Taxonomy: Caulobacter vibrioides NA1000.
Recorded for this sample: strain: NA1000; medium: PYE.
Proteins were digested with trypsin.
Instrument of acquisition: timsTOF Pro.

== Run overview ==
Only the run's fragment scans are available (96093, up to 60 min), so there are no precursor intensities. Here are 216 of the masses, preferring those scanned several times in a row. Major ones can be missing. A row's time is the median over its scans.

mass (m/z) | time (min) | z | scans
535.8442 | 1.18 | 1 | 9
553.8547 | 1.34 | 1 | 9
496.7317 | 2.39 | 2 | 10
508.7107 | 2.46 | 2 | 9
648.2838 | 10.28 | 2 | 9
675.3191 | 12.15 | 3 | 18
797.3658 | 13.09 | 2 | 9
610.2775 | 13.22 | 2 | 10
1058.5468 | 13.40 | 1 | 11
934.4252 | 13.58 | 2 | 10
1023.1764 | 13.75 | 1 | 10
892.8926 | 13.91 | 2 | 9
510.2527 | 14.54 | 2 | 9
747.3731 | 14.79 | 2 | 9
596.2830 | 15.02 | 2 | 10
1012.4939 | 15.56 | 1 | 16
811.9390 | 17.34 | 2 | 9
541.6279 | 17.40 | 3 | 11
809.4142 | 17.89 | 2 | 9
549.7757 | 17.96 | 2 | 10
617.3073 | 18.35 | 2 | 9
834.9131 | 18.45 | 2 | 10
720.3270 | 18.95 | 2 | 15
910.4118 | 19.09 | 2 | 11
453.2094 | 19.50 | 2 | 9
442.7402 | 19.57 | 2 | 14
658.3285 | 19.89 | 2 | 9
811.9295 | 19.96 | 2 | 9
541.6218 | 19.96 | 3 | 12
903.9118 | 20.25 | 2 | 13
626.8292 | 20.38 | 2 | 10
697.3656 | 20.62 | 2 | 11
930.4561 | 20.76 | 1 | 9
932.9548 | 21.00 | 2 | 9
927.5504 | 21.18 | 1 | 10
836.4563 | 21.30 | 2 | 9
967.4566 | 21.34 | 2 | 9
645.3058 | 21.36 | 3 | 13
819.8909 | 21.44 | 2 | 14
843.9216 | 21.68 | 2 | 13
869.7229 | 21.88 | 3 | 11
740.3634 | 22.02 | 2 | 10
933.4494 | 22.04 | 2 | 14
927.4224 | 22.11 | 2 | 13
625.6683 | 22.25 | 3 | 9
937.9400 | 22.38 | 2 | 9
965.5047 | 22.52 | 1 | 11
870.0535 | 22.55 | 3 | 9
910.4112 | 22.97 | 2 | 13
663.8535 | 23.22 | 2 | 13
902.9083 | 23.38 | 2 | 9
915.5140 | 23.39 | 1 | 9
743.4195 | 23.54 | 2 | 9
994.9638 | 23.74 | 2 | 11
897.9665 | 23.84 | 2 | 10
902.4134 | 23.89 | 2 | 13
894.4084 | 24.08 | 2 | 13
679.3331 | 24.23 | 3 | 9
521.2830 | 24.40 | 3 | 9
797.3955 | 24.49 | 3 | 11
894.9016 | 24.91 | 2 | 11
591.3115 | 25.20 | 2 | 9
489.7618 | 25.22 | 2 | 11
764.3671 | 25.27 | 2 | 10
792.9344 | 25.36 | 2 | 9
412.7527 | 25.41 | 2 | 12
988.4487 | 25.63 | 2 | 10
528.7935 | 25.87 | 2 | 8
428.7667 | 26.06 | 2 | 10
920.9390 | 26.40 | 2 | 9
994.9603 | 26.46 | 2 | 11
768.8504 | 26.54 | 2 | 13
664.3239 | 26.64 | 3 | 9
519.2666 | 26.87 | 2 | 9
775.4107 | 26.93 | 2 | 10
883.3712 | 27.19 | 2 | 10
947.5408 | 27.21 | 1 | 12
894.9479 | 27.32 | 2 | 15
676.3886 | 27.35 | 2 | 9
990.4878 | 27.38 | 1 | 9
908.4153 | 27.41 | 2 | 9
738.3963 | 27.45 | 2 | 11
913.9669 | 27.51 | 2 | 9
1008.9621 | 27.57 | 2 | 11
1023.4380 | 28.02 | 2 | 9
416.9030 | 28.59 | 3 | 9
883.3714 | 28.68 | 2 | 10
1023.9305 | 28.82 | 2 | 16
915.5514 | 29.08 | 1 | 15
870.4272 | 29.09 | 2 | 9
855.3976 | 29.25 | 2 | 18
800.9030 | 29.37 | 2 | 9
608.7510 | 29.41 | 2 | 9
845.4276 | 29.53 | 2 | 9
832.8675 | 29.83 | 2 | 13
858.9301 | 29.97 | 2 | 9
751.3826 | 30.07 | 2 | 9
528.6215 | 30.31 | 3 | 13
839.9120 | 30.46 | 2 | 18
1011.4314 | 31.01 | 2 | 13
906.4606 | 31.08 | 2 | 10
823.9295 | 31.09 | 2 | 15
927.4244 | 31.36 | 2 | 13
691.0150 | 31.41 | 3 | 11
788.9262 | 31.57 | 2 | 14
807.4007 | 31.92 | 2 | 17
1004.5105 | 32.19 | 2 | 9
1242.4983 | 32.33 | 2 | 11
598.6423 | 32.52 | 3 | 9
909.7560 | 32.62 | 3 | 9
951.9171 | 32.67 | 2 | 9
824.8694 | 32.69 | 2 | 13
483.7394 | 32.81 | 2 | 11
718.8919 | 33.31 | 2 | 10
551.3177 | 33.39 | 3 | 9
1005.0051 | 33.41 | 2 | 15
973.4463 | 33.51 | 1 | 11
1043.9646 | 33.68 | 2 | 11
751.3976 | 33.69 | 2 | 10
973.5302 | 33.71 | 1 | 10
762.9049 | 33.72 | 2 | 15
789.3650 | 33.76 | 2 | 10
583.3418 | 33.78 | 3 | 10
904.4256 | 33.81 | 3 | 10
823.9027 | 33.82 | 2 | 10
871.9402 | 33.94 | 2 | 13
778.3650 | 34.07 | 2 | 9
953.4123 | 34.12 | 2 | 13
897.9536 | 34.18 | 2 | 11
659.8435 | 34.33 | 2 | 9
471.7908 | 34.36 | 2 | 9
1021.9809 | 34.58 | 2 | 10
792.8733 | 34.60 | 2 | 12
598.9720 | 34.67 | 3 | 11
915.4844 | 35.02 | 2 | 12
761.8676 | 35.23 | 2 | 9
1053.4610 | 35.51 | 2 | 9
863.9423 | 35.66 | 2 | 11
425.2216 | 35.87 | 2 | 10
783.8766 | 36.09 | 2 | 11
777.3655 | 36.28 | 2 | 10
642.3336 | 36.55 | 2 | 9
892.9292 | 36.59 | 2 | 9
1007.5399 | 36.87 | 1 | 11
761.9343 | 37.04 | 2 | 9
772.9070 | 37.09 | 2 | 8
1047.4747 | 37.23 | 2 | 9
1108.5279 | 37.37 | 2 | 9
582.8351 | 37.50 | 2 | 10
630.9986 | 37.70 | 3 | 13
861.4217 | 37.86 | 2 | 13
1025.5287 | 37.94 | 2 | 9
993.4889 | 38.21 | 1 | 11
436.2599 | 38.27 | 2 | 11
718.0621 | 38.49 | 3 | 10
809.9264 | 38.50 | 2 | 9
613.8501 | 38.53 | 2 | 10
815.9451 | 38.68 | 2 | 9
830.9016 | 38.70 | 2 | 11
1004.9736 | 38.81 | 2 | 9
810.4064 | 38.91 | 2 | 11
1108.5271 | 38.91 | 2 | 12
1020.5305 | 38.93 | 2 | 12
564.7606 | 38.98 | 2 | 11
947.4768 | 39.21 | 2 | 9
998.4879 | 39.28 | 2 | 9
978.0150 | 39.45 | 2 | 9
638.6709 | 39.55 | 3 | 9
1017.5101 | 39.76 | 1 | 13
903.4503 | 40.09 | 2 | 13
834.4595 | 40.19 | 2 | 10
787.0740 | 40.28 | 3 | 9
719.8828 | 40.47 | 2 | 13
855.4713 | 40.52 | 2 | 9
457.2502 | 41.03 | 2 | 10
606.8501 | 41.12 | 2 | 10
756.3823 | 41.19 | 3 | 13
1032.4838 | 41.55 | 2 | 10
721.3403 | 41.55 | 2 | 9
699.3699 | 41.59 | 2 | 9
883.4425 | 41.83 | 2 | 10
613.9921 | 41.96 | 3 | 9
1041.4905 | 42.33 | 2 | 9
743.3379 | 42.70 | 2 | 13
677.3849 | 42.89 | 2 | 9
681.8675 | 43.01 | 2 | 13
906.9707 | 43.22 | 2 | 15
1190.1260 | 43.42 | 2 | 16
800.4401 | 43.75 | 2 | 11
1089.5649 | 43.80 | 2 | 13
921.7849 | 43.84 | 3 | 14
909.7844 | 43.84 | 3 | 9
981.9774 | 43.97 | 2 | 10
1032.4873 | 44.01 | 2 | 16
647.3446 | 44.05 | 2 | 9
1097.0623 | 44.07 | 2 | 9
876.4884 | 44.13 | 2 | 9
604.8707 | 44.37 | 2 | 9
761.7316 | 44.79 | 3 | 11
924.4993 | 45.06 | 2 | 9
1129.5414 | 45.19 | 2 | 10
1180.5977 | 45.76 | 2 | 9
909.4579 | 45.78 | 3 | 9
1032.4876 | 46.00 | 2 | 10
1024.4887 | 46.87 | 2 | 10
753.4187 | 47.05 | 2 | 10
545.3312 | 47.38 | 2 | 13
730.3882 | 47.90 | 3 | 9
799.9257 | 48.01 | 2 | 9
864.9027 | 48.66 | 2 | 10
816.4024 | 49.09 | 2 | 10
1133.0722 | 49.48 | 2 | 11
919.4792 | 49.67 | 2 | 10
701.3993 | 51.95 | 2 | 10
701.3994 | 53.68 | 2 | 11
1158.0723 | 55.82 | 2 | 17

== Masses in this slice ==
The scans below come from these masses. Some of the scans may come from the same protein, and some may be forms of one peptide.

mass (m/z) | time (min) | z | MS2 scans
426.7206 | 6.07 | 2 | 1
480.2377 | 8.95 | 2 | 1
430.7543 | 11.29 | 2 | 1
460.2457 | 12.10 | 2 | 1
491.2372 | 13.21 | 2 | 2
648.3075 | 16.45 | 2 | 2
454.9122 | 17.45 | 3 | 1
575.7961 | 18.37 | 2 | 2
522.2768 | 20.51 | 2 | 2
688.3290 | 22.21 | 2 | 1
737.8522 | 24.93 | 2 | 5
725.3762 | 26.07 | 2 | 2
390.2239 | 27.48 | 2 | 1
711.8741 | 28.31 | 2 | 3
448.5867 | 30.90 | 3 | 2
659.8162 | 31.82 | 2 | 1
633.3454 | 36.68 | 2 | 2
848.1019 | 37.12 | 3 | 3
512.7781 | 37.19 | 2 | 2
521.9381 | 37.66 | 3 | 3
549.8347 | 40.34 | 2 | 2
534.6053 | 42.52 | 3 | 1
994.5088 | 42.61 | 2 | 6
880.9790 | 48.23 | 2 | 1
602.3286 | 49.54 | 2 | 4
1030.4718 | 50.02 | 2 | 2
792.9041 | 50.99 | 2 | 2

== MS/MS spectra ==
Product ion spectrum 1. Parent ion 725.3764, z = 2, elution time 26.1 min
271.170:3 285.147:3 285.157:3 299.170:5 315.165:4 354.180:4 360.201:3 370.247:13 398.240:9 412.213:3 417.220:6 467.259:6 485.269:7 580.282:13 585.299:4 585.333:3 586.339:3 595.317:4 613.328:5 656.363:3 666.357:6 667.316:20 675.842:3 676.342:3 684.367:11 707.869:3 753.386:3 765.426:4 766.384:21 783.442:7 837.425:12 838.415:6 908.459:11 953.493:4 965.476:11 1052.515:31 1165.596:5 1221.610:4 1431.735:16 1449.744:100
Peptide call: VGAGLSGAAVSYGANR (high, 99%)
Marked peaks:
271.170 3 ?
285.147 3 ?
285.157 3 b4
299.170 5 internal GAGL
315.165 4 internal GLSG
354.180 4 ?
360.201 3 y3
370.247 13 a5
398.240 9 b5
412.213 3 ?
417.220 6 y4
467.259 6 b6-H2O
485.269 7 b6
580.282 13 y5
585.299 4 ?
585.333 3 a8
586.339 3 ?
595.317 4 b8-H2O
613.328 5 b8
656.363 3 ?
666.357 6 b9-H2O
667.316 20 y6
675.842 3 y15 2+
676.342 3 y15 2+ 13C
684.367 11 b9
707.869 3 ?
753.386 3 ?
765.426 4 b10-H2O
766.384 21 y7
783.442 7 b10
837.425 12 y8
838.415 6 ?
908.459 11 y9
953.493 4 ?
965.476 11 y10
1052.515 31 y11
1165.596 5 y12
1221.610 4 ?
1431.735 16 ?
1449.744 100 precursor

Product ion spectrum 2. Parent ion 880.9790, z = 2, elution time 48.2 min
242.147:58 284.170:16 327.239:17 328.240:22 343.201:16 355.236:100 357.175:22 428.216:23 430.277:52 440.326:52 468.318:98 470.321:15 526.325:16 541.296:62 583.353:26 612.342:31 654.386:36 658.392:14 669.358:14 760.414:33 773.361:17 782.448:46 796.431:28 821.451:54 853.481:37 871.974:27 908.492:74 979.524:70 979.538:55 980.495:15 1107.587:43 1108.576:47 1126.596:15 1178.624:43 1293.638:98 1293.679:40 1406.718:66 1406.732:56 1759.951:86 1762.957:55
Peptide call: GLALIDAQASYDLGVVR (high, 99%)
Marked peaks:
242.147 58 b3
284.170 16 ?
327.239 17 a4
328.240 22 ?
343.201 16 ?
355.236 100 b4
357.175 22 ?
428.216 23 internal IDAQ
430.277 52 y4
440.326 52 a5
468.318 98 b5
470.321 15 ?
526.325 16 ?
541.296 62 ?
583.353 26 b6
612.342 31 ?
654.386 36 b7
658.392 14 y6
669.358 14 ?
760.414 33 y14 2+
773.361 17 ?
782.448 46 b8
796.431 28 ?
821.451 54 y7
853.481 37 b9
871.974 27 precursor-H2O 2+
908.492 74 y8
979.524 70 y9
979.538 55 ?
980.495 15 ?
1107.587 43 y10
1108.576 47 ?
1126.596 15 ?
1178.624 43 y11
1293.638 98 y12
1293.679 40 ?
1406.718 66 ?
1406.732 56 y13
1759.951 86 ?
1762.957 55 ?

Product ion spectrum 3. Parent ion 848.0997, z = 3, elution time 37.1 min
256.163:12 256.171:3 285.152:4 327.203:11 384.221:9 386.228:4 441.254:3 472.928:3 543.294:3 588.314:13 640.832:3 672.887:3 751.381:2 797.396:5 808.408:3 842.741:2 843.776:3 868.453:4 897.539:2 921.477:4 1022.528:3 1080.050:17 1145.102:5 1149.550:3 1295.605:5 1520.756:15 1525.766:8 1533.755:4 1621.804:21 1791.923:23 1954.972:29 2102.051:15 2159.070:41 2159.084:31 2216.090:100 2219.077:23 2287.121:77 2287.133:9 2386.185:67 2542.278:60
Peptide call: GVVAGGFYGITPKPETSQSYEGGLK (fairly high, 90%)
Marked peaks:
256.163 12 b3
256.171 3 ?
285.152 4 ?
327.203 11 b4
384.221 9 b5
386.228 4 ?
441.254 3 b6
472.928 3 ?
543.294 3 ?
588.314 13 b7
640.832 3 ?
672.887 3 ?
751.381 2 b8
797.396 5 ?
808.408 3 b9
842.741 2 ?
843.776 3 ?
868.453 4 ?
897.539 2 ?
921.477 4 b10
1022.528 3 b11
1080.050 17 y20 2+
1145.102 5 ?
1149.550 3 ?
1295.605 5 y12
1520.756 15 y14
1525.766 8 ?
1533.755 4 ?
1621.804 21 y15
1791.923 23 y17
1954.972 29 y18
2102.051 15 y19
2159.070 41 y20
2159.084 31 ?
2216.090 100 y21
2219.077 23 ?
2287.121 77 y22
2287.133 9 ?
2386.185 67 y23
2542.278 60 precursor

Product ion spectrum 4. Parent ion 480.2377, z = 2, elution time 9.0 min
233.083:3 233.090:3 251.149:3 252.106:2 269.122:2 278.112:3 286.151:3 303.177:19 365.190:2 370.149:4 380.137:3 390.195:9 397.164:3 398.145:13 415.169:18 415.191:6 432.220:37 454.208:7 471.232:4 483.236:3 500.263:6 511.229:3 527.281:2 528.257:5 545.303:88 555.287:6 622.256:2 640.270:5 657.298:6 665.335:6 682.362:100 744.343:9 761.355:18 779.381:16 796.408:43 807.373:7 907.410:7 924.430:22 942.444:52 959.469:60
Peptide call: YNHLEQR (high, 99%)
Marked peaks:
233.083 3 ?
233.090 3 ?
251.149 3 internal HL
252.106 2 internal NH
269.122 2 ?
278.112 3 b2
286.151 3 y2-NH3
303.177 19 y2
365.190 2 internal NHL
370.149 4 ?
380.137 3 ?
390.195 9 y6-NH3 2+
397.164 3 b3-H2O
398.145 13 b3-NH3
415.169 18 b3
415.191 6 y3-NH3
432.220 37 y3
454.208 7 ?
471.232 4 precursor-H2O 2+
483.236 3 ?
500.263 6 a4
511.229 3 b4-NH3
527.281 2 ?
528.257 5 b4
545.303 88 y4
555.287 6 ?
622.256 2 ?
640.270 5 b5-NH3
657.298 6 b5
665.335 6 y5-NH3
682.362 100 y5
744.343 9 ?
761.355 18 ?
779.381 16 y6-NH3
796.408 43 y6
807.373 7 ?
907.410 7 ?
924.430 22 ?
942.444 52 ?
959.469 60 precursor

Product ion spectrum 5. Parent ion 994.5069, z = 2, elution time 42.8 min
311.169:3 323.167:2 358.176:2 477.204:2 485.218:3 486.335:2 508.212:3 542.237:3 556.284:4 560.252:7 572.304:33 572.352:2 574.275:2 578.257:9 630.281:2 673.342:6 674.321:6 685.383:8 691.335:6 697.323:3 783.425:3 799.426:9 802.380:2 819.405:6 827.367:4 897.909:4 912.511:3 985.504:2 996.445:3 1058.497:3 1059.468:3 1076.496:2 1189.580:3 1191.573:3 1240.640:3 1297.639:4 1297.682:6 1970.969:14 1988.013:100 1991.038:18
Peptide call: AGSFNTLGADAAINLPVNDK (fairly high, 90%)
Marked peaks:
311.169 3 internal PVN
323.167 2 ?
358.176 2 y3-H2O
477.204 2 b5
485.218 3 ?
486.335 2 ?
508.212 3 ?
542.237 3 ?
556.284 4 ?
560.252 7 b6-H2O
572.304 33 y5
572.352 2 ?
574.275 2 ?
578.257 9 b6
630.281 2 ?
673.342 6 b7-H2O
674.321 6 b7-NH3
685.383 8 y6
691.335 6 b7
697.323 3 ?
783.425 3 ?
799.426 9 y7
802.380 2 b9-NH3
819.405 6 b9
827.367 4 ?
897.909 4 ?
912.511 3 y8
985.504 2 precursor-H2O 2+
996.445 3 ?
1058.497 3 b12-H2O
1059.468 3 b12-NH3
1076.496 2 b12
1189.580 3 b13
1191.573 3 ?
1240.640 3 y12
1297.639 4 ?
1297.682 6 y13
1970.969 14 ?
1988.013 100 ?
1991.038 18 ?

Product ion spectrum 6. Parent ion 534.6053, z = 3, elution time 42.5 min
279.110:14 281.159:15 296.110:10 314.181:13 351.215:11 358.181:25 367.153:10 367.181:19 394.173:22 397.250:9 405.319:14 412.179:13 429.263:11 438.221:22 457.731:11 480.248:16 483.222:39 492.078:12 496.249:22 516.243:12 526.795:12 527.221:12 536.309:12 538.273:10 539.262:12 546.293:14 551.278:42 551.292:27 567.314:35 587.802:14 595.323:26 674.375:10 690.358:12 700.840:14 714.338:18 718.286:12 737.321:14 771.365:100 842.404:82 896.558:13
Peptide call: IANGVSAFAGYAEGFK (fairly high, 90%)
Marked peaks:
279.110 14 ?
281.159 15 b3-H2O
296.110 10 ?
314.181 13 ?
351.215 11 ?
358.181 25 ?
367.153 10 ?
367.181 19 ?
394.173 22 ?
397.250 9 ?
405.319 14 ?
412.179 13 ?
429.263 11 ?
438.221 22 ?
457.731 11 ?
480.248 16 y4
483.222 39 ?
492.078 12 ?
496.249 22 ?
516.243 12 ?
526.795 12 ?
527.221 12 ?
536.309 12 ?
538.273 10 ?
539.262 12 ?
546.293 14 ?
551.278 42 y5
551.292 27 ?
567.314 35 ?
587.802 14 ?
595.323 26 b7-H2O
674.375 10 ?
690.358 12 ?
700.840 14 y14-NH3 2+
714.338 18 y6
718.286 12 ?
737.321 14 ?
771.365 100 y7
842.404 82 y8
896.558 13 ?

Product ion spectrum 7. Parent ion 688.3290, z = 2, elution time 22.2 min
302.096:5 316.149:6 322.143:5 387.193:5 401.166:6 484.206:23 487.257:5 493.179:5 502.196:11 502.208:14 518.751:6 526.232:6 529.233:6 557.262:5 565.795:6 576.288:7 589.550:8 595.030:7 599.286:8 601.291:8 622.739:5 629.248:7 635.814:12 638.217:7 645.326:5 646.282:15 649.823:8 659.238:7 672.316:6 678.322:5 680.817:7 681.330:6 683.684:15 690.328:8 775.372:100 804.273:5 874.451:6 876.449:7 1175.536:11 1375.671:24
Peptide call: TVADDVPPGEYGR (fairly high, 90%)
Marked peaks:
302.096 5 ?
316.149 6 ?
322.143 5 ?
387.193 5 b4
401.166 6 internal VADD
484.206 23 b5-H2O
487.257 5 ?
493.179 5 ?
502.196 11 ?
502.208 14 b5
518.751 6 ?
526.232 6 ?
529.233 6 ?
557.262 5 ?
565.795 6 ?
576.288 7 ?
589.550 8 ?
595.030 7 ?
599.286 8 ?
601.291 8 b6
622.739 5 ?
629.248 7 ?
635.814 12 ?
638.217 7 ?
645.326 5 ?
646.282 15 ?
649.823 8 ?
659.238 7 ?
672.316 6 ?
678.322 5 y6
680.817 7 ?
681.330 6 ?
683.684 15 ?
690.328 8 ?
775.372 100 y7
804.273 5 ?
874.451 6 y8
876.449 7 ?
1175.536 11 y11
1375.671 24 ?

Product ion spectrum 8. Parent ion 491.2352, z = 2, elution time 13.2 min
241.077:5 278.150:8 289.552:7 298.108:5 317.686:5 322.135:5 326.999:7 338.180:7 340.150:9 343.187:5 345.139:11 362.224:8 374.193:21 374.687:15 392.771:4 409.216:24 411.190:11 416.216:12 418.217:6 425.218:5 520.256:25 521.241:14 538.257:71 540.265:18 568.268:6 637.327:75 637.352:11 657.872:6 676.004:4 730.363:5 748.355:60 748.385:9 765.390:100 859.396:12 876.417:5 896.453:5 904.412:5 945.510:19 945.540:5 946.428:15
Peptide call: SEQVEAYR (high, 99%)
Marked peaks:
241.077 5 ?
278.150 8 ?
289.552 7 ?
298.108 5 ?
317.686 5 ?
322.135 5 ?
326.999 7 ?
338.180 7 y2
340.150 9 ?
343.187 5 ?
345.139 11 b3
362.224 8 ?
374.193 21 y6-H2O 2+
374.687 15 y6-NH3 2+
392.771 4 ?
409.216 24 y3
411.190 11 ?
416.216 12 ?
418.217 6 ?
425.218 5 ?
520.256 25 y4-H2O
521.241 14 y4-NH3
538.257 71 y4
540.265 18 ?
568.268 6 ?
637.327 75 y5
637.352 11 ?
657.872 6 ?
676.004 4 ?
730.363 5 ?
748.355 60 y6-NH3
748.385 9 ?
765.390 100 y6
859.396 12 ?
876.417 5 y7-H2O
896.453 5 ?
904.412 5 ?
945.510 19 ?
945.540 5 ?
946.428 15 ?

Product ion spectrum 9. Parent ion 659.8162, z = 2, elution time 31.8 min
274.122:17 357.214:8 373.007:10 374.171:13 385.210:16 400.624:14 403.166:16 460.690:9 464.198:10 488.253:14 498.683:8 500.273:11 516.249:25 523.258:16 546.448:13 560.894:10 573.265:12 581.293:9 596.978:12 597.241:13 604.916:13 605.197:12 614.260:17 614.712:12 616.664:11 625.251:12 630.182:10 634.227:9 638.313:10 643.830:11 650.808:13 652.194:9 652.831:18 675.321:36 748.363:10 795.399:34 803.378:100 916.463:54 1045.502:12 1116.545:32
Peptide call: MAAELGADWQAR (high, 99%)
Marked peaks:
274.122 17 b3
357.214 8 ?
373.007 10 ?
374.171 13 ?
385.210 16 internal AAEL
400.624 14 ?
403.166 16 b4
460.690 9 ?
464.198 10 ?
488.253 14 a5
498.683 8 ?
500.273 11 ?
516.249 25 b5
523.258 16 y9 2+
546.448 13 ?
560.894 10 ?
573.265 12 b6
581.293 9 ?
596.978 12 ?
597.241 13 ?
604.916 13 ?
605.197 12 ?
614.260 17 ?
614.712 12 ?
616.664 11 ?
625.251 12 ?
630.182 10 ?
634.227 9 ?
638.313 10 ?
643.830 11 ?
650.808 13 precursor-H2O 2+
652.194 9 ?
652.831 18 ?
675.321 36 y5
748.363 10 ?
795.399 34 ?
803.378 100 y7
916.463 54 y8
1045.502 12 y9
1116.545 32 y10

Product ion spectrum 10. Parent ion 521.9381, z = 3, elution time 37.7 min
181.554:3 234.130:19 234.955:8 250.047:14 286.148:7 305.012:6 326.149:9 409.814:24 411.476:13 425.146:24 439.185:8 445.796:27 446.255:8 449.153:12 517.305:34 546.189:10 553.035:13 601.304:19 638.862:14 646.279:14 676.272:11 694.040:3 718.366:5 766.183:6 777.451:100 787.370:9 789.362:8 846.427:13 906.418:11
Peptide call: EREDSGLFLAEGLK (fairly high, 90%)
Marked peaks:
181.554 3 ?
234.130 19 ?
234.955 8 ?
250.047 14 ?
286.148 7 b2
305.012 6 ?
326.149 9 ?
409.814 24 ?
411.476 13 ?
425.146 24 ?
439.185 8 ?
445.796 27 ?
446.255 8 y4
449.153 12 ?
517.305 34 y5
546.189 10 ?
553.035 13 ?
601.304 19 ?
638.862 14 ?
646.279 14 ?
676.272 11 ?
694.040 3 ?
718.366 5 ?
766.183 6 ?
777.451 100 y7
787.370 9 b7
789.362 8 ?
846.427 13 ?
906.418 11 ?

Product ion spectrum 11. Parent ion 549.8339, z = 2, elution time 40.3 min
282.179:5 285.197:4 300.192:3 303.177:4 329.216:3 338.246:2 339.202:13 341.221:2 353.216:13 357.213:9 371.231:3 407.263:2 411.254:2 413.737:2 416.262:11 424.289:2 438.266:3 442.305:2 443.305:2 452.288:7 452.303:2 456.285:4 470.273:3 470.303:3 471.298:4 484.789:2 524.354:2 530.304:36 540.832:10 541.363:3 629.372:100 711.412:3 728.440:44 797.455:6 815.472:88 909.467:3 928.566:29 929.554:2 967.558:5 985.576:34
Peptide call: IGLSVVNLAGR (high, 99%)
Marked peaks:
282.179 5 internal LSV-H2O
285.197 4 ?
300.192 3 internal LSV
303.177 4 y3
329.216 3 ?
338.246 2 ?
339.202 13 ?
341.221 2 ?
353.216 13 b4-H2O
357.213 9 internal GLSV
371.231 3 b4
407.263 2 ?
411.254 2 ?
413.737 2 ?
416.262 11 y4
424.289 2 ?
438.266 3 ?
442.305 2 a5
443.305 2 ?
452.288 7 b5-H2O
452.303 2 ?
456.285 4 ?
470.273 3 ?
470.303 3 b5
471.298 4 ?
484.789 2 ?
524.354 2 ?
530.304 36 y5
540.832 10 precursor-H2O 2+
541.363 3 ?
629.372 100 y6
711.412 3 y7-NH3
728.440 44 y7
797.455 6 y8-H2O
815.472 88 y8
909.467 3 ?
928.566 29 y9
929.554 2 ?
967.558 5 y10-H2O
985.576 34 y10

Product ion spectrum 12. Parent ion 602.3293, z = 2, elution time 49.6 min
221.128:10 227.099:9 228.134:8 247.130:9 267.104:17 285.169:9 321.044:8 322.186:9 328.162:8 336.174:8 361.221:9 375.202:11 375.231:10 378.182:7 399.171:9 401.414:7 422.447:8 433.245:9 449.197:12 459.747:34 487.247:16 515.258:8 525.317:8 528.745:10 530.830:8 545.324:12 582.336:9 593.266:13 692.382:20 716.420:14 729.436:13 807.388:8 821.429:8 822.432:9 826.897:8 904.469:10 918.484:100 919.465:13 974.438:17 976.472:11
Peptide call: ATIPEFLAWR (fairly high, 90%)
Marked peaks:
221.128 10 ?
227.099 9 ?
228.134 8 ?
247.130 9 ?
267.104 17 ?
285.169 9 ?
321.044 8 ?
322.186 9 ?
328.162 8 ?
336.174 8 ?
361.221 9 ?
375.202 11 ?
375.231 10 ?
378.182 7 ?
399.171 9 ?
401.414 7 ?
422.447 8 ?
433.245 9 ?
449.197 12 ?
459.747 34 y7 2+
487.247 16 ?
515.258 8 ?
525.317 8 ?
528.745 10 ?
530.830 8 ?
545.324 12 y4
582.336 9 ?
593.266 13 ?
692.382 20 y5
716.420 14 ?
729.436 13 ?
807.388 8 ?
821.429 8 y6
822.432 9 ?
826.897 8 ?
904.469 10 ?
918.484 100 y7
919.465 13 ?
974.438 17 ?
976.472 11 ?

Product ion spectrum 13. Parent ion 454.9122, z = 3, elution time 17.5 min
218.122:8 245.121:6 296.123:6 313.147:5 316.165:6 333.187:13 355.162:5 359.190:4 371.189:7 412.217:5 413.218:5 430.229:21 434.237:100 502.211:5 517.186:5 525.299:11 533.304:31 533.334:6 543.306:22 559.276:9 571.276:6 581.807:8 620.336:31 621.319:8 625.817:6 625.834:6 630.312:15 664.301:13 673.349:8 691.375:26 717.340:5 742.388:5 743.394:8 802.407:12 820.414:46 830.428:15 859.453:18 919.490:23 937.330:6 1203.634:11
Peptide call: ISDKVEASVTASR (high, 99%)
Marked peaks:
218.122 8 ?
245.121 6 y2-NH3
296.123 6 ?
313.147 5 ?
316.165 6 y3-NH3
333.187 13 y3
355.162 5 ?
359.190 4 internal ASVT
371.189 7 ?
412.217 5 ?
413.218 5 ?
430.229 21 internal SDKV
434.237 100 y4
502.211 5 ?
517.186 5 ?
525.299 11 b5-H2O
533.304 31 y5
533.334 6 ?
543.306 22 b5
559.276 9 ?
571.276 6 ?
581.807 8 y11 2+
620.336 31 y6
621.319 8 ?
625.817 6 ?
625.834 6 ?
630.312 15 ?
664.301 13 ?
673.349 8 ?
691.375 26 y7
717.340 5 ?
742.388 5 ?
743.394 8 b7
802.407 12 y8-H2O
820.414 46 y8
830.428 15 b8
859.453 18 ?
919.490 23 y9
937.330 6 ?
1203.634 11 ?

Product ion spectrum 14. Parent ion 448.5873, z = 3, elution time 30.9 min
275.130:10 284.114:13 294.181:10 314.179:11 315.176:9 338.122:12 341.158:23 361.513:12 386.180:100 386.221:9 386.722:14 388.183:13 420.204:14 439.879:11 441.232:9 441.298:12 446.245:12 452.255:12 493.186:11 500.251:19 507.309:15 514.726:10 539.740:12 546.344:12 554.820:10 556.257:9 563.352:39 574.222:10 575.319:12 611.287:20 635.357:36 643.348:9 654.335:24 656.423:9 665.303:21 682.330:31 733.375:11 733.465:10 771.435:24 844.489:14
Peptide call: RDNPQAVVAVFK (fairly high, 90%)
Marked peaks:
275.130 10 ?
284.114 13 ?
294.181 10 y2
314.179 11 ?
315.176 9 ?
338.122 12 ?
341.158 23 ?
361.513 12 ?
386.180 100 b3
386.221 9 ?
386.722 14 ?
388.183 13 ?
420.204 14 ?
439.879 11 ?
441.232 9 ?
441.298 12 ?
446.245 12 ?
452.255 12 ?
493.186 11 ?
500.251 19 ?
507.309 15 ?
514.726 10 ?
539.740 12 ?
546.344 12 ?
554.820 10 ?
556.257 9 ?
563.352 39 y5
574.222 10 ?
575.319 12 ?
611.287 20 b5
635.357 36 ?
643.348 9 ?
654.335 24 a6
656.423 9 ?
665.303 21 b6-NH3
682.330 31 b6
733.375 11 ?
733.465 10 y7
771.435 24 ?
844.489 14 y8-NH3

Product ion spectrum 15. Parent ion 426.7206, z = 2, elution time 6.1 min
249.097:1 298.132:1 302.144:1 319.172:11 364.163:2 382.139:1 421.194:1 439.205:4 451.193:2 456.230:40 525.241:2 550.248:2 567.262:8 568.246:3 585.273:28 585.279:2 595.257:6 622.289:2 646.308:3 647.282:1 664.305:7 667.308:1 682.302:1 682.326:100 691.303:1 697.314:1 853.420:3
Peptide call: AVPEHSGR (high, 99%)
Marked peaks:
249.097 1 ?
298.132 1 ?
302.144 1 y3-NH3
319.172 11 y3
364.163 2 internal PEH
382.139 1 ?
421.194 1 ?
439.205 4 y4-NH3
451.193 2 internal PEHS
456.230 40 y4
525.241 2 ?
550.248 2 ?
567.262 8 y5-H2O
568.246 3 y5-NH3
585.273 28 y5
585.279 2 ?
595.257 6 ?
622.289 2 ?
646.308 3 ?
647.282 1 ?
664.305 7 y6-H2O
667.308 1 ?
682.302 1 ?
682.326 100 y6
691.303 1 ?
697.314 1 ?
853.420 3 ?

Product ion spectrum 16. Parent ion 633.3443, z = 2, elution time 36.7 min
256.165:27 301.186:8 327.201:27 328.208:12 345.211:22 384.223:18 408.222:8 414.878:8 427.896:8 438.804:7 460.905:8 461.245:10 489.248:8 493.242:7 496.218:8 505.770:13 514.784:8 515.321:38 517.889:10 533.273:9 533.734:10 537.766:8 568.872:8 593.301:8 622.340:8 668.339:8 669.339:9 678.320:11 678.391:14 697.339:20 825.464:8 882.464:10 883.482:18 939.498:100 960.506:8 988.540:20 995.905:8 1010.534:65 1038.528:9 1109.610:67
Against scan 3, the neutral mass is about 1276.60 Da lighter. Shared peaks include scan 3's b3, b4 and b5. Moved by the same mass: that scan's y15 to 345.211 (y3 here), y17 to 515.321 (y5 here), y19 to 825.464 (y7 here), y20 to 882.464 (y8 here), y21 to 939.498 (y9 here).
Peptide call: GVVAGGFYGITPK (high, 99%)
Marked peaks:
256.165 27 b3
301.186 8 ?
327.201 27 b4
328.208 12 ?
345.211 22 y3
384.223 18 b5
408.222 8 ?
414.878 8 ?
427.896 8 ?
438.804 7 ?
460.905 8 ?
461.245 10 y9-H2O 2+
489.248 8 ?
493.242 7 ?
496.218 8 ?
505.770 13 y10 2+
514.784 8 ?
515.321 38 y5
517.889 10 ?
533.273 9 ?
533.734 10 ?
537.766 8 ?
568.872 8 ?
593.301 8 ?
622.340 8 ?
668.339 8 ?
669.339 9 ?
678.320 11 ?
678.391 14 y6
697.339 20 ?
825.464 8 y7
882.464 10 y8
883.482 18 ?
939.498 100 y9
960.506 8 ?
988.540 20 ?
995.905 8 ?
1010.534 65 y10
1038.528 9 ?
1109.610 67 y11

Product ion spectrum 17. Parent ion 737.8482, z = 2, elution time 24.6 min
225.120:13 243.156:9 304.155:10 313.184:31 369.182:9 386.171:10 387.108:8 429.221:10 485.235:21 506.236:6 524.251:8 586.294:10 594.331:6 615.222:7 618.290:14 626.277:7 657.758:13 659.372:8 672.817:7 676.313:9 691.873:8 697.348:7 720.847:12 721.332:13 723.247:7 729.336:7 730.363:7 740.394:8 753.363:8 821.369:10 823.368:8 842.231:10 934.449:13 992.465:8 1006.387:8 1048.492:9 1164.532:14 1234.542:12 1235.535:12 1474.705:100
Peptide call: not identified

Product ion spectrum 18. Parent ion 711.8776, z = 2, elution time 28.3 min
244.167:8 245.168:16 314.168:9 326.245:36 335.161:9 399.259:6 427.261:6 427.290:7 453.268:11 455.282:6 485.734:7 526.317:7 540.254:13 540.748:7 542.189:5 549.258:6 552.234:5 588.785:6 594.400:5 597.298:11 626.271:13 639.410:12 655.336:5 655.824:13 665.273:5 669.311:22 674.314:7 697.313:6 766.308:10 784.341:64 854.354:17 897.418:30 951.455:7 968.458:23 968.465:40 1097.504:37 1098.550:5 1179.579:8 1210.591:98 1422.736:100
Peptide call: IVIEAIDC[Carbamidomethyl]GHAPK (high, 99%)
Marked peaks:
244.167 8 y2
245.168 16 ?
314.168 9 ?
326.245 36 b3
335.161 9 y6 2+
399.259 6 ?
427.261 6 ?
427.290 7 a4
453.268 11 ?
455.282 6 b4
485.734 7 ?
526.317 7 b5
540.254 13 y10-H2O 2+
540.748 7 y10-NH3 2+
542.189 5 ?
549.258 6 y10 2+
552.234 5 ?
588.785 6 ?
594.400 5 ?
597.298 11 ?
626.271 13 ?
639.410 12 b6
655.336 5 y12 2+
655.824 13 ?
665.273 5 ?
669.311 22 y6
674.314 7 ?
697.313 6 ?
766.308 10 ?
784.341 64 y7
854.354 17 ?
897.418 30 y8
951.455 7 ?
968.458 23 ?
968.465 40 y9
1097.504 37 y10
1098.550 5 ?
1179.579 8 b11
1210.591 98 y11
1422.736 100 precursor

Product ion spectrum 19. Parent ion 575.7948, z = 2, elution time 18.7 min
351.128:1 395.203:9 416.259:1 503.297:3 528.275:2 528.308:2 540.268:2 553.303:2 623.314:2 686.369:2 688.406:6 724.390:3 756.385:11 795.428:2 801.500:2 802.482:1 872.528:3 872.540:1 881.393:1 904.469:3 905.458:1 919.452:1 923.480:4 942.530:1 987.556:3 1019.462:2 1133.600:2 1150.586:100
Peptide call: LREELDYGR (fairly high, 90%)
Marked peaks:
351.128 1 ?
395.203 9 y3
416.259 1 ?
503.297 3 ?
528.275 2 b4
528.308 2 ?
540.268 2 ?
553.303 2 ?
623.314 2 y5
686.369 2 ?
688.406 6 ?
724.390 3 ?
756.385 11 b6
795.428 2 ?
801.500 2 ?
802.482 1 ?
872.528 3 ?
872.540 1 ?
881.393 1 y7
904.469 3 ?
905.458 1 ?
919.452 1 b7
923.480 4 ?
942.530 1 ?
987.556 3 ?
1019.462 2 ?
1133.600 2 ?
1150.586 100 precursor

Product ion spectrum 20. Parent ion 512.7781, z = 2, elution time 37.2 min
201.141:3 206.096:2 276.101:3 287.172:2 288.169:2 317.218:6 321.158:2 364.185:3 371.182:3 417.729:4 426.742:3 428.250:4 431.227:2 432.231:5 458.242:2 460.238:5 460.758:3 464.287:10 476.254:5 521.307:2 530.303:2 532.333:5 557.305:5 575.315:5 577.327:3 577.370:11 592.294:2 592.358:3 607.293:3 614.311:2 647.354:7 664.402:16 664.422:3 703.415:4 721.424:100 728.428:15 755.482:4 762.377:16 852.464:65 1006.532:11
Peptide call: ATMGSIFAVK (high, 99%)
Marked peaks:
201.141 3 ?
206.096 2 ?
276.101 3 internal MGS
287.172 2 ?
288.169 2 ?
317.218 6 y3
321.158 2 ?
364.185 3 ?
371.182 3 ?
417.729 4 y8-H2O 2+
426.742 3 ?
428.250 4 ?
431.227 2 ?
432.231 5 ?
458.242 2 ?
460.238 5 ?
460.758 3 ?
464.287 10 y4
476.254 5 ?
521.307 2 ?
530.303 2 ?
532.333 5 ?
557.305 5 ?
575.315 5 ?
577.327 3 ?
577.370 11 y5
592.294 2 ?
592.358 3 ?
607.293 3 ?
614.311 2 ?
647.354 7 ?
664.402 16 y6
664.422 3 ?
703.415 4 y7-H2O
721.424 100 y7
728.428 15 ?
755.482 4 ?
762.377 16 ?
852.464 65 y8
1006.532 11 ?

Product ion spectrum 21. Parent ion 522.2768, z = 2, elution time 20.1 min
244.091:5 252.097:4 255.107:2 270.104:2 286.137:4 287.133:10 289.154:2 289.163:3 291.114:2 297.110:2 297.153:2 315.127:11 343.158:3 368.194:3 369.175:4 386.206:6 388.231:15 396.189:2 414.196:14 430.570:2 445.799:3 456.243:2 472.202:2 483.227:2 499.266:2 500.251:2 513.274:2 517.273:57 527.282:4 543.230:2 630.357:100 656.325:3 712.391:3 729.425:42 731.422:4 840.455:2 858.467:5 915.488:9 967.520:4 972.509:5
Peptide call: AGGEVIEVNR (high, 99%)
Marked peaks:
244.091 5 internal GGE
252.097 4 ?
255.107 2 ?
270.104 2 ?
286.137 4 internal GEV
287.133 10 a4
289.154 2 ?
289.163 3 y2
291.114 2 ?
297.110 2 ?
297.153 2 ?
315.127 11 b4
343.158 3 internal EVN
368.194 3 ?
369.175 4 ?
386.206 6 a5
388.231 15 y3
396.189 2 b5-H2O
414.196 14 b5
430.570 2 ?
445.799 3 ?
456.243 2 internal IEVN
472.202 2 ?
483.227 2 ?
499.266 2 y4-H2O
500.251 2 y4-NH3
513.274 2 precursor-H2O 2+
517.273 57 y4
527.282 4 b6
543.230 2 ?
630.357 100 y5
656.325 3 b7
712.391 3 ?
729.425 42 y6
731.422 4 ?
840.455 2 y7-H2O
858.467 5 y7
915.488 9 y8
967.520 4 ?
972.509 5 y9

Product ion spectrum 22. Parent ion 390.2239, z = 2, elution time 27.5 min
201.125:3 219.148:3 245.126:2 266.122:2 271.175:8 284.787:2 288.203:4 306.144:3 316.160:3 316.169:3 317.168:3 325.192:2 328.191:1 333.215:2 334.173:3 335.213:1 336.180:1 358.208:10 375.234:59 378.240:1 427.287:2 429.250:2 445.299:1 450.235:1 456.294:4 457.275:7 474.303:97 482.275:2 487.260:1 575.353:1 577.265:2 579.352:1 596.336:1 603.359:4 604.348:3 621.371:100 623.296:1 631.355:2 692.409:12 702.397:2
Peptide call: SAFVSLR (high, 99%)
Marked peaks:
201.125 3 ?
219.148 3 ?
245.126 2 ?
266.122 2 ?
271.175 8 y2-NH3
284.787 2 ?
288.203 4 y2
306.144 3 b3
316.160 3 ?
316.169 3 ?
317.168 3 ?
325.192 2 ?
328.191 1 ?
333.215 2 ?
334.173 3 internal FVS
335.213 1 ?
336.180 1 ?
358.208 10 y3-NH3
375.234 59 y3
378.240 1 ?
427.287 2 ?
429.250 2 ?
445.299 1 ?
450.235 1 ?
456.294 4 y4-H2O
457.275 7 y4-NH3
474.303 97 y4
482.275 2 ?
487.260 1 ?
575.353 1 ?
577.265 2 ?
579.352 1 ?
596.336 1 ?
603.359 4 y5-H2O
604.348 3 y5-NH3
621.371 100 y5
623.296 1 ?
631.355 2 ?
692.409 12 y6
702.397 2 ?

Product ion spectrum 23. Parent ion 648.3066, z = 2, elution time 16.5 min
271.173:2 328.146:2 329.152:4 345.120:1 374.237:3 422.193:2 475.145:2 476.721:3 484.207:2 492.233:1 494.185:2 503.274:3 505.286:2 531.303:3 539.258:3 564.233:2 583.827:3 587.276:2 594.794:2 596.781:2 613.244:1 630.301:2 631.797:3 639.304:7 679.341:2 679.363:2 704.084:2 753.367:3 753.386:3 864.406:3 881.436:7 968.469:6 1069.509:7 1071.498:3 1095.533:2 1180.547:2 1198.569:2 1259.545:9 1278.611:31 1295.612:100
Peptide call: PETSQSYEGGLK (high, 99%)
Marked peaks:
271.173 2 ?
328.146 2 b3
329.152 4 ?
345.120 1 ?
374.237 3 y4
422.193 2 ?
475.145 2 ?
476.721 3 ?
484.207 2 ?
492.233 1 ?
494.185 2 ?
503.274 3 y5
505.286 2 ?
531.303 3 ?
539.258 3 ?
564.233 2 ?
583.827 3 ?
587.276 2 ?
594.794 2 ?
596.781 2 ?
613.244 1 b6-NH3
630.301 2 ?
631.797 3 ?
639.304 7 precursor-H2O 2+
679.341 2 ?
679.363 2 ?
704.084 2 ?
753.367 3 ?
753.386 3 y7
864.406 3 y8-NH3
881.436 7 y8
968.469 6 y9
1069.509 7 y10
1071.498 3 ?
1095.533 2 ?
1180.547 2 y11-H2O
1198.569 2 y11
1259.545 9 ?
1278.611 31 ?
1295.612 100 precursor

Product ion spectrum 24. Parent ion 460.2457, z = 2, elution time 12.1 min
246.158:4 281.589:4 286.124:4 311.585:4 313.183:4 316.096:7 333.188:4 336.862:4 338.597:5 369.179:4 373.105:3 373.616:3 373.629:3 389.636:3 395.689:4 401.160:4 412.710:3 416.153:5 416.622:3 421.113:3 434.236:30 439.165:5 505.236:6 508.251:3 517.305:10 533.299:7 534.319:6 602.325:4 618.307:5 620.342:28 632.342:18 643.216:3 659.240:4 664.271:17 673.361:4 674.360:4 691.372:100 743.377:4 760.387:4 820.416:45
Relative to scan 13, this peptide measures about 443.24 Da lighter. Shared peaks include scan 13's y3, y4, y5, y6, y7 and y8.
Peptide call: VEASVTASR (high, 99%)
Marked peaks:
246.158 4 ?
281.589 4 ?
286.124 4 ?
311.585 4 ?
313.183 4 ?
316.096 7 ?
333.188 4 y3
336.862 4 ?
338.597 5 ?
369.179 4 b4-H2O
373.105 3 ?
373.616 3 ?
373.629 3 ?
389.636 3 ?
395.689 4 ?
401.160 4 ?
412.710 3 ?
416.153 5 ?
416.622 3 ?
421.113 3 ?
434.236 30 y4
439.165 5 ?
505.236 6 ?
508.251 3 ?
517.305 10 ?
533.299 7 y5
534.319 6 ?
602.325 4 y6-H2O
618.307 5 ?
620.342 28 y6
632.342 18 ?
643.216 3 ?
659.240 4 ?
664.271 17 ?
673.361 4 y7-H2O
674.360 4 ?
691.372 100 y7
743.377 4 ?
760.387 4 ?
820.416 45 y8

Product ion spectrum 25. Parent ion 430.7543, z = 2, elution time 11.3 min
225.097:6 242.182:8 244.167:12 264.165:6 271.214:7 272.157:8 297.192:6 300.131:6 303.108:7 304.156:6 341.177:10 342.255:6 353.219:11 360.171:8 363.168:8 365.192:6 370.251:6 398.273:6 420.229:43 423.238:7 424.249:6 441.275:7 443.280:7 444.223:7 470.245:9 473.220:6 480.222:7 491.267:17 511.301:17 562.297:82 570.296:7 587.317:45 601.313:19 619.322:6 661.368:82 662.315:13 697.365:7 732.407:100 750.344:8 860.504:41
Peptide call: KAVAAC[Carbamidomethyl]LK (high, 99%)
Marked peaks:
225.097 6 ?
242.182 8 ?
244.167 12 ?
264.165 6 ?
271.214 7 a3
272.157 8 ?
297.192 6 ?
300.131 6 ?
303.108 7 ?
304.156 6 ?
341.177 10 ?
342.255 6 ?
353.219 11 b4-NH3
360.171 8 ?
363.168 8 ?
365.192 6 ?
370.251 6 b4
398.273 6 ?
420.229 43 y3
423.238 7 ?
424.249 6 b5-NH3
441.275 7 b5
443.280 7 ?
444.223 7 ?
470.245 9 ?
473.220 6 ?
480.222 7 ?
491.267 17 y4
511.301 17 ?
562.297 82 y5
570.296 7 ?
587.317 45 ?
601.313 19 b6
619.322 6 ?
661.368 82 y6
662.315 13 ?
697.365 7 b7-NH3
732.407 100 y7
750.344 8 ?
860.504 41 precursor

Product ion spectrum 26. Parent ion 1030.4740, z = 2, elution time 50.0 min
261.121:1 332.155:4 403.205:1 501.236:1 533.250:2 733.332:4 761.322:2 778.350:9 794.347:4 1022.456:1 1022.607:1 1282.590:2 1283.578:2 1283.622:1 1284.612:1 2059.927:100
Peptide call: PYAAFGGNPPFFFDQNDR (fairly high, 90%)
Marked peaks:
261.121 1 b2
332.155 4 b3
403.205 1 b4
501.236 1 ?
533.250 2 ?
733.332 4 ?
761.322 2 b8-NH3
778.350 9 b8
794.347 4 y6
1022.456 1 ?
1022.607 1 ?
1282.590 2 y10
1283.578 2 ?
1283.622 1 ?
1284.612 1 ?
2059.927 100 precursor

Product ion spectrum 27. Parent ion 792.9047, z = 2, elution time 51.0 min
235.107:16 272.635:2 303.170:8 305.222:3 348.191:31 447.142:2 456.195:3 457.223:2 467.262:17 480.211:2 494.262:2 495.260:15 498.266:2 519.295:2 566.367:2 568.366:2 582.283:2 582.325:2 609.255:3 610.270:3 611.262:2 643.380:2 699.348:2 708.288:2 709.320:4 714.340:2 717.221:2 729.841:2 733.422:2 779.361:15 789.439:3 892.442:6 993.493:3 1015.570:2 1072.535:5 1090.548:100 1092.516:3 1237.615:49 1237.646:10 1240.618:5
Peptide call: YAIFPTLAVEMSDK (high, 99%)
Marked peaks:
235.107 16 b2
272.635 2 ?
303.170 8 ?
305.222 3 ?
348.191 31 b3
447.142 2 ?
456.195 3 ?
457.223 2 ?
467.262 17 a4
480.211 2 y4
494.262 2 ?
495.260 15 b4
498.266 2 ?
519.295 2 ?
566.367 2 ?
568.366 2 ?
582.283 2 ?
582.325 2 ?
609.255 3 y5
610.270 3 ?
611.262 2 ?
643.380 2 ?
699.348 2 ?
708.288 2 ?
709.320 4 ?
714.340 2 ?
717.221 2 ?
729.841 2 ?
733.422 2 ?
779.361 15 y7
789.439 3 ?
892.442 6 y8
993.493 3 y9
1015.570 2 ?
1072.535 5 y10-H2O
1090.548 100 y10
1092.516 3 ?
1237.615 49 y11
1237.646 10 ?
1240.618 5 ?

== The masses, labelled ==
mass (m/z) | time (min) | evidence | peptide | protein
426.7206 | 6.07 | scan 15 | AVPEHSGR | Ferrichrome-iron receptor (A0A0H3C999)
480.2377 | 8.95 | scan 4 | YNHLEQR | Ferrichrome-iron receptor (A0A0H3C999)
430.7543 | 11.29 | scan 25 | KAVAAC[Carbamidomethyl]LK | 23S rRNA methyltransferase (A0A0H3C6W2)
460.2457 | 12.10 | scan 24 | VEASVTASR | Ferrichrome-iron receptor (A0A0H3C999)
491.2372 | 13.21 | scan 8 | SEQVEAYR | a variant or close relative of Oligoendopeptidase F (A0A258D7Q3)
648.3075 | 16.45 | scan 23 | PETSQSYEGGLK | Ferrichrome-iron receptor (A0A0H3C999)
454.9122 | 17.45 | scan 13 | ISDKVEASVTASR | Ferrichrome-iron receptor (A0A0H3C999)
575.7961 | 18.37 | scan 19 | LREELDYGR | a variant or close relative of Oligoendopeptidase F (A0A258D7Q3)
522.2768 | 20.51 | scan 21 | AGGEVIEVNR | 23S rRNA methyltransferase (A0A0H3C6W2)
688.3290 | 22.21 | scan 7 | TVADDVPPGEYGR | Oligoendopeptidase F (A0A258D7Q3)
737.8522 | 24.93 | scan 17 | no label | -
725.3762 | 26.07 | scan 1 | VGAGLSGAAVSYGANR | Oligoendopeptidase F (A0A258D7Q3)
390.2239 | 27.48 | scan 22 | SAFVSLR | Ferrichrome-iron receptor (A0A0H3C999)
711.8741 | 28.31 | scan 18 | IVIEAIDC[Carbamidomethyl]GHAPK | 23S rRNA methyltransferase (A0A0H3C6W2)
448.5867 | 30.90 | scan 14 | RDNPQAVVAVFK | 23S rRNA methyltransferase (A0A0H3C6W2)
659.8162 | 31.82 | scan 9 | MAAELGADWQAR | Oligoendopeptidase F (A0A258D7Q3)
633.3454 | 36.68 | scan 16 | GVVAGGFYGITPK | Ferrichrome-iron receptor (A0A0H3C999)
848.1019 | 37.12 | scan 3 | GVVAGGFYGITPKPETSQSYEGGLK | Ferrichrome-iron receptor (A0A0H3C999)
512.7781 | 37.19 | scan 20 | ATMGSIFAVK | 23S rRNA methyltransferase (A0A0H3C6W2)
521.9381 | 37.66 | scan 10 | EREDSGLFLAEGLK | 23S rRNA methyltransferase (A0A0H3C6W2)
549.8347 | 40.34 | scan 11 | IGLSVVNLAGR | Ferrichrome-iron receptor (A0A0H3C999)
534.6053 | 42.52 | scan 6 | IANGVSAFAGYAEGFK | Ferrichrome-iron receptor (A0A0H3C999)
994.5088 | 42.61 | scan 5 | AGSFNTLGADAAINLPVNDK | Ferrichrome-iron receptor (A0A0H3C999)
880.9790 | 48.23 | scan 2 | GLALIDAQASYDLGVVR | Ferrichrome-iron receptor (A0A0H3C999)
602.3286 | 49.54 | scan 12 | ATIPEFLAWR | 23S rRNA methyltransferase (A0A0H3C6W2)
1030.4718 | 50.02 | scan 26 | PYAAFGGNPPFFFDQNDR | Ferrichrome-iron receptor (A0A0H3C999)
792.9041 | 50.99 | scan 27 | YAIFPTLAVEMSDK | Ferrichrome-iron receptor (A0A0H3C999)

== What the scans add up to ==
- Scans 1, 7, 8, 9 and 19: 5 peptides of Oligoendopeptidase F (B7Z12_08265, A0A258D7Q3) or of its close relatives.
- Scans 2, 3, 4, 5, 6, 11, 13, 15, 16, 22, 23, 24, 26 and 27: 14 peptides of Ferrichrome-iron receptor (CCNA_01856, A0A0H3C999). These scans cover residues 219-238, 262-275, 284-290, 336-348, 433-450, 506-546, 629-636, 675-702 and 723-729 of its 732 residues.
- Scans 10, 12, 14, 18, 20, 21 and 25: 7 peptides of 23S rRNA methyltransferase (CCNA_01245, A0A0H3C6W2). These scans cover residues 25-51, 67-84, 93-104, 165-174 and 178-187 of its 263 residues.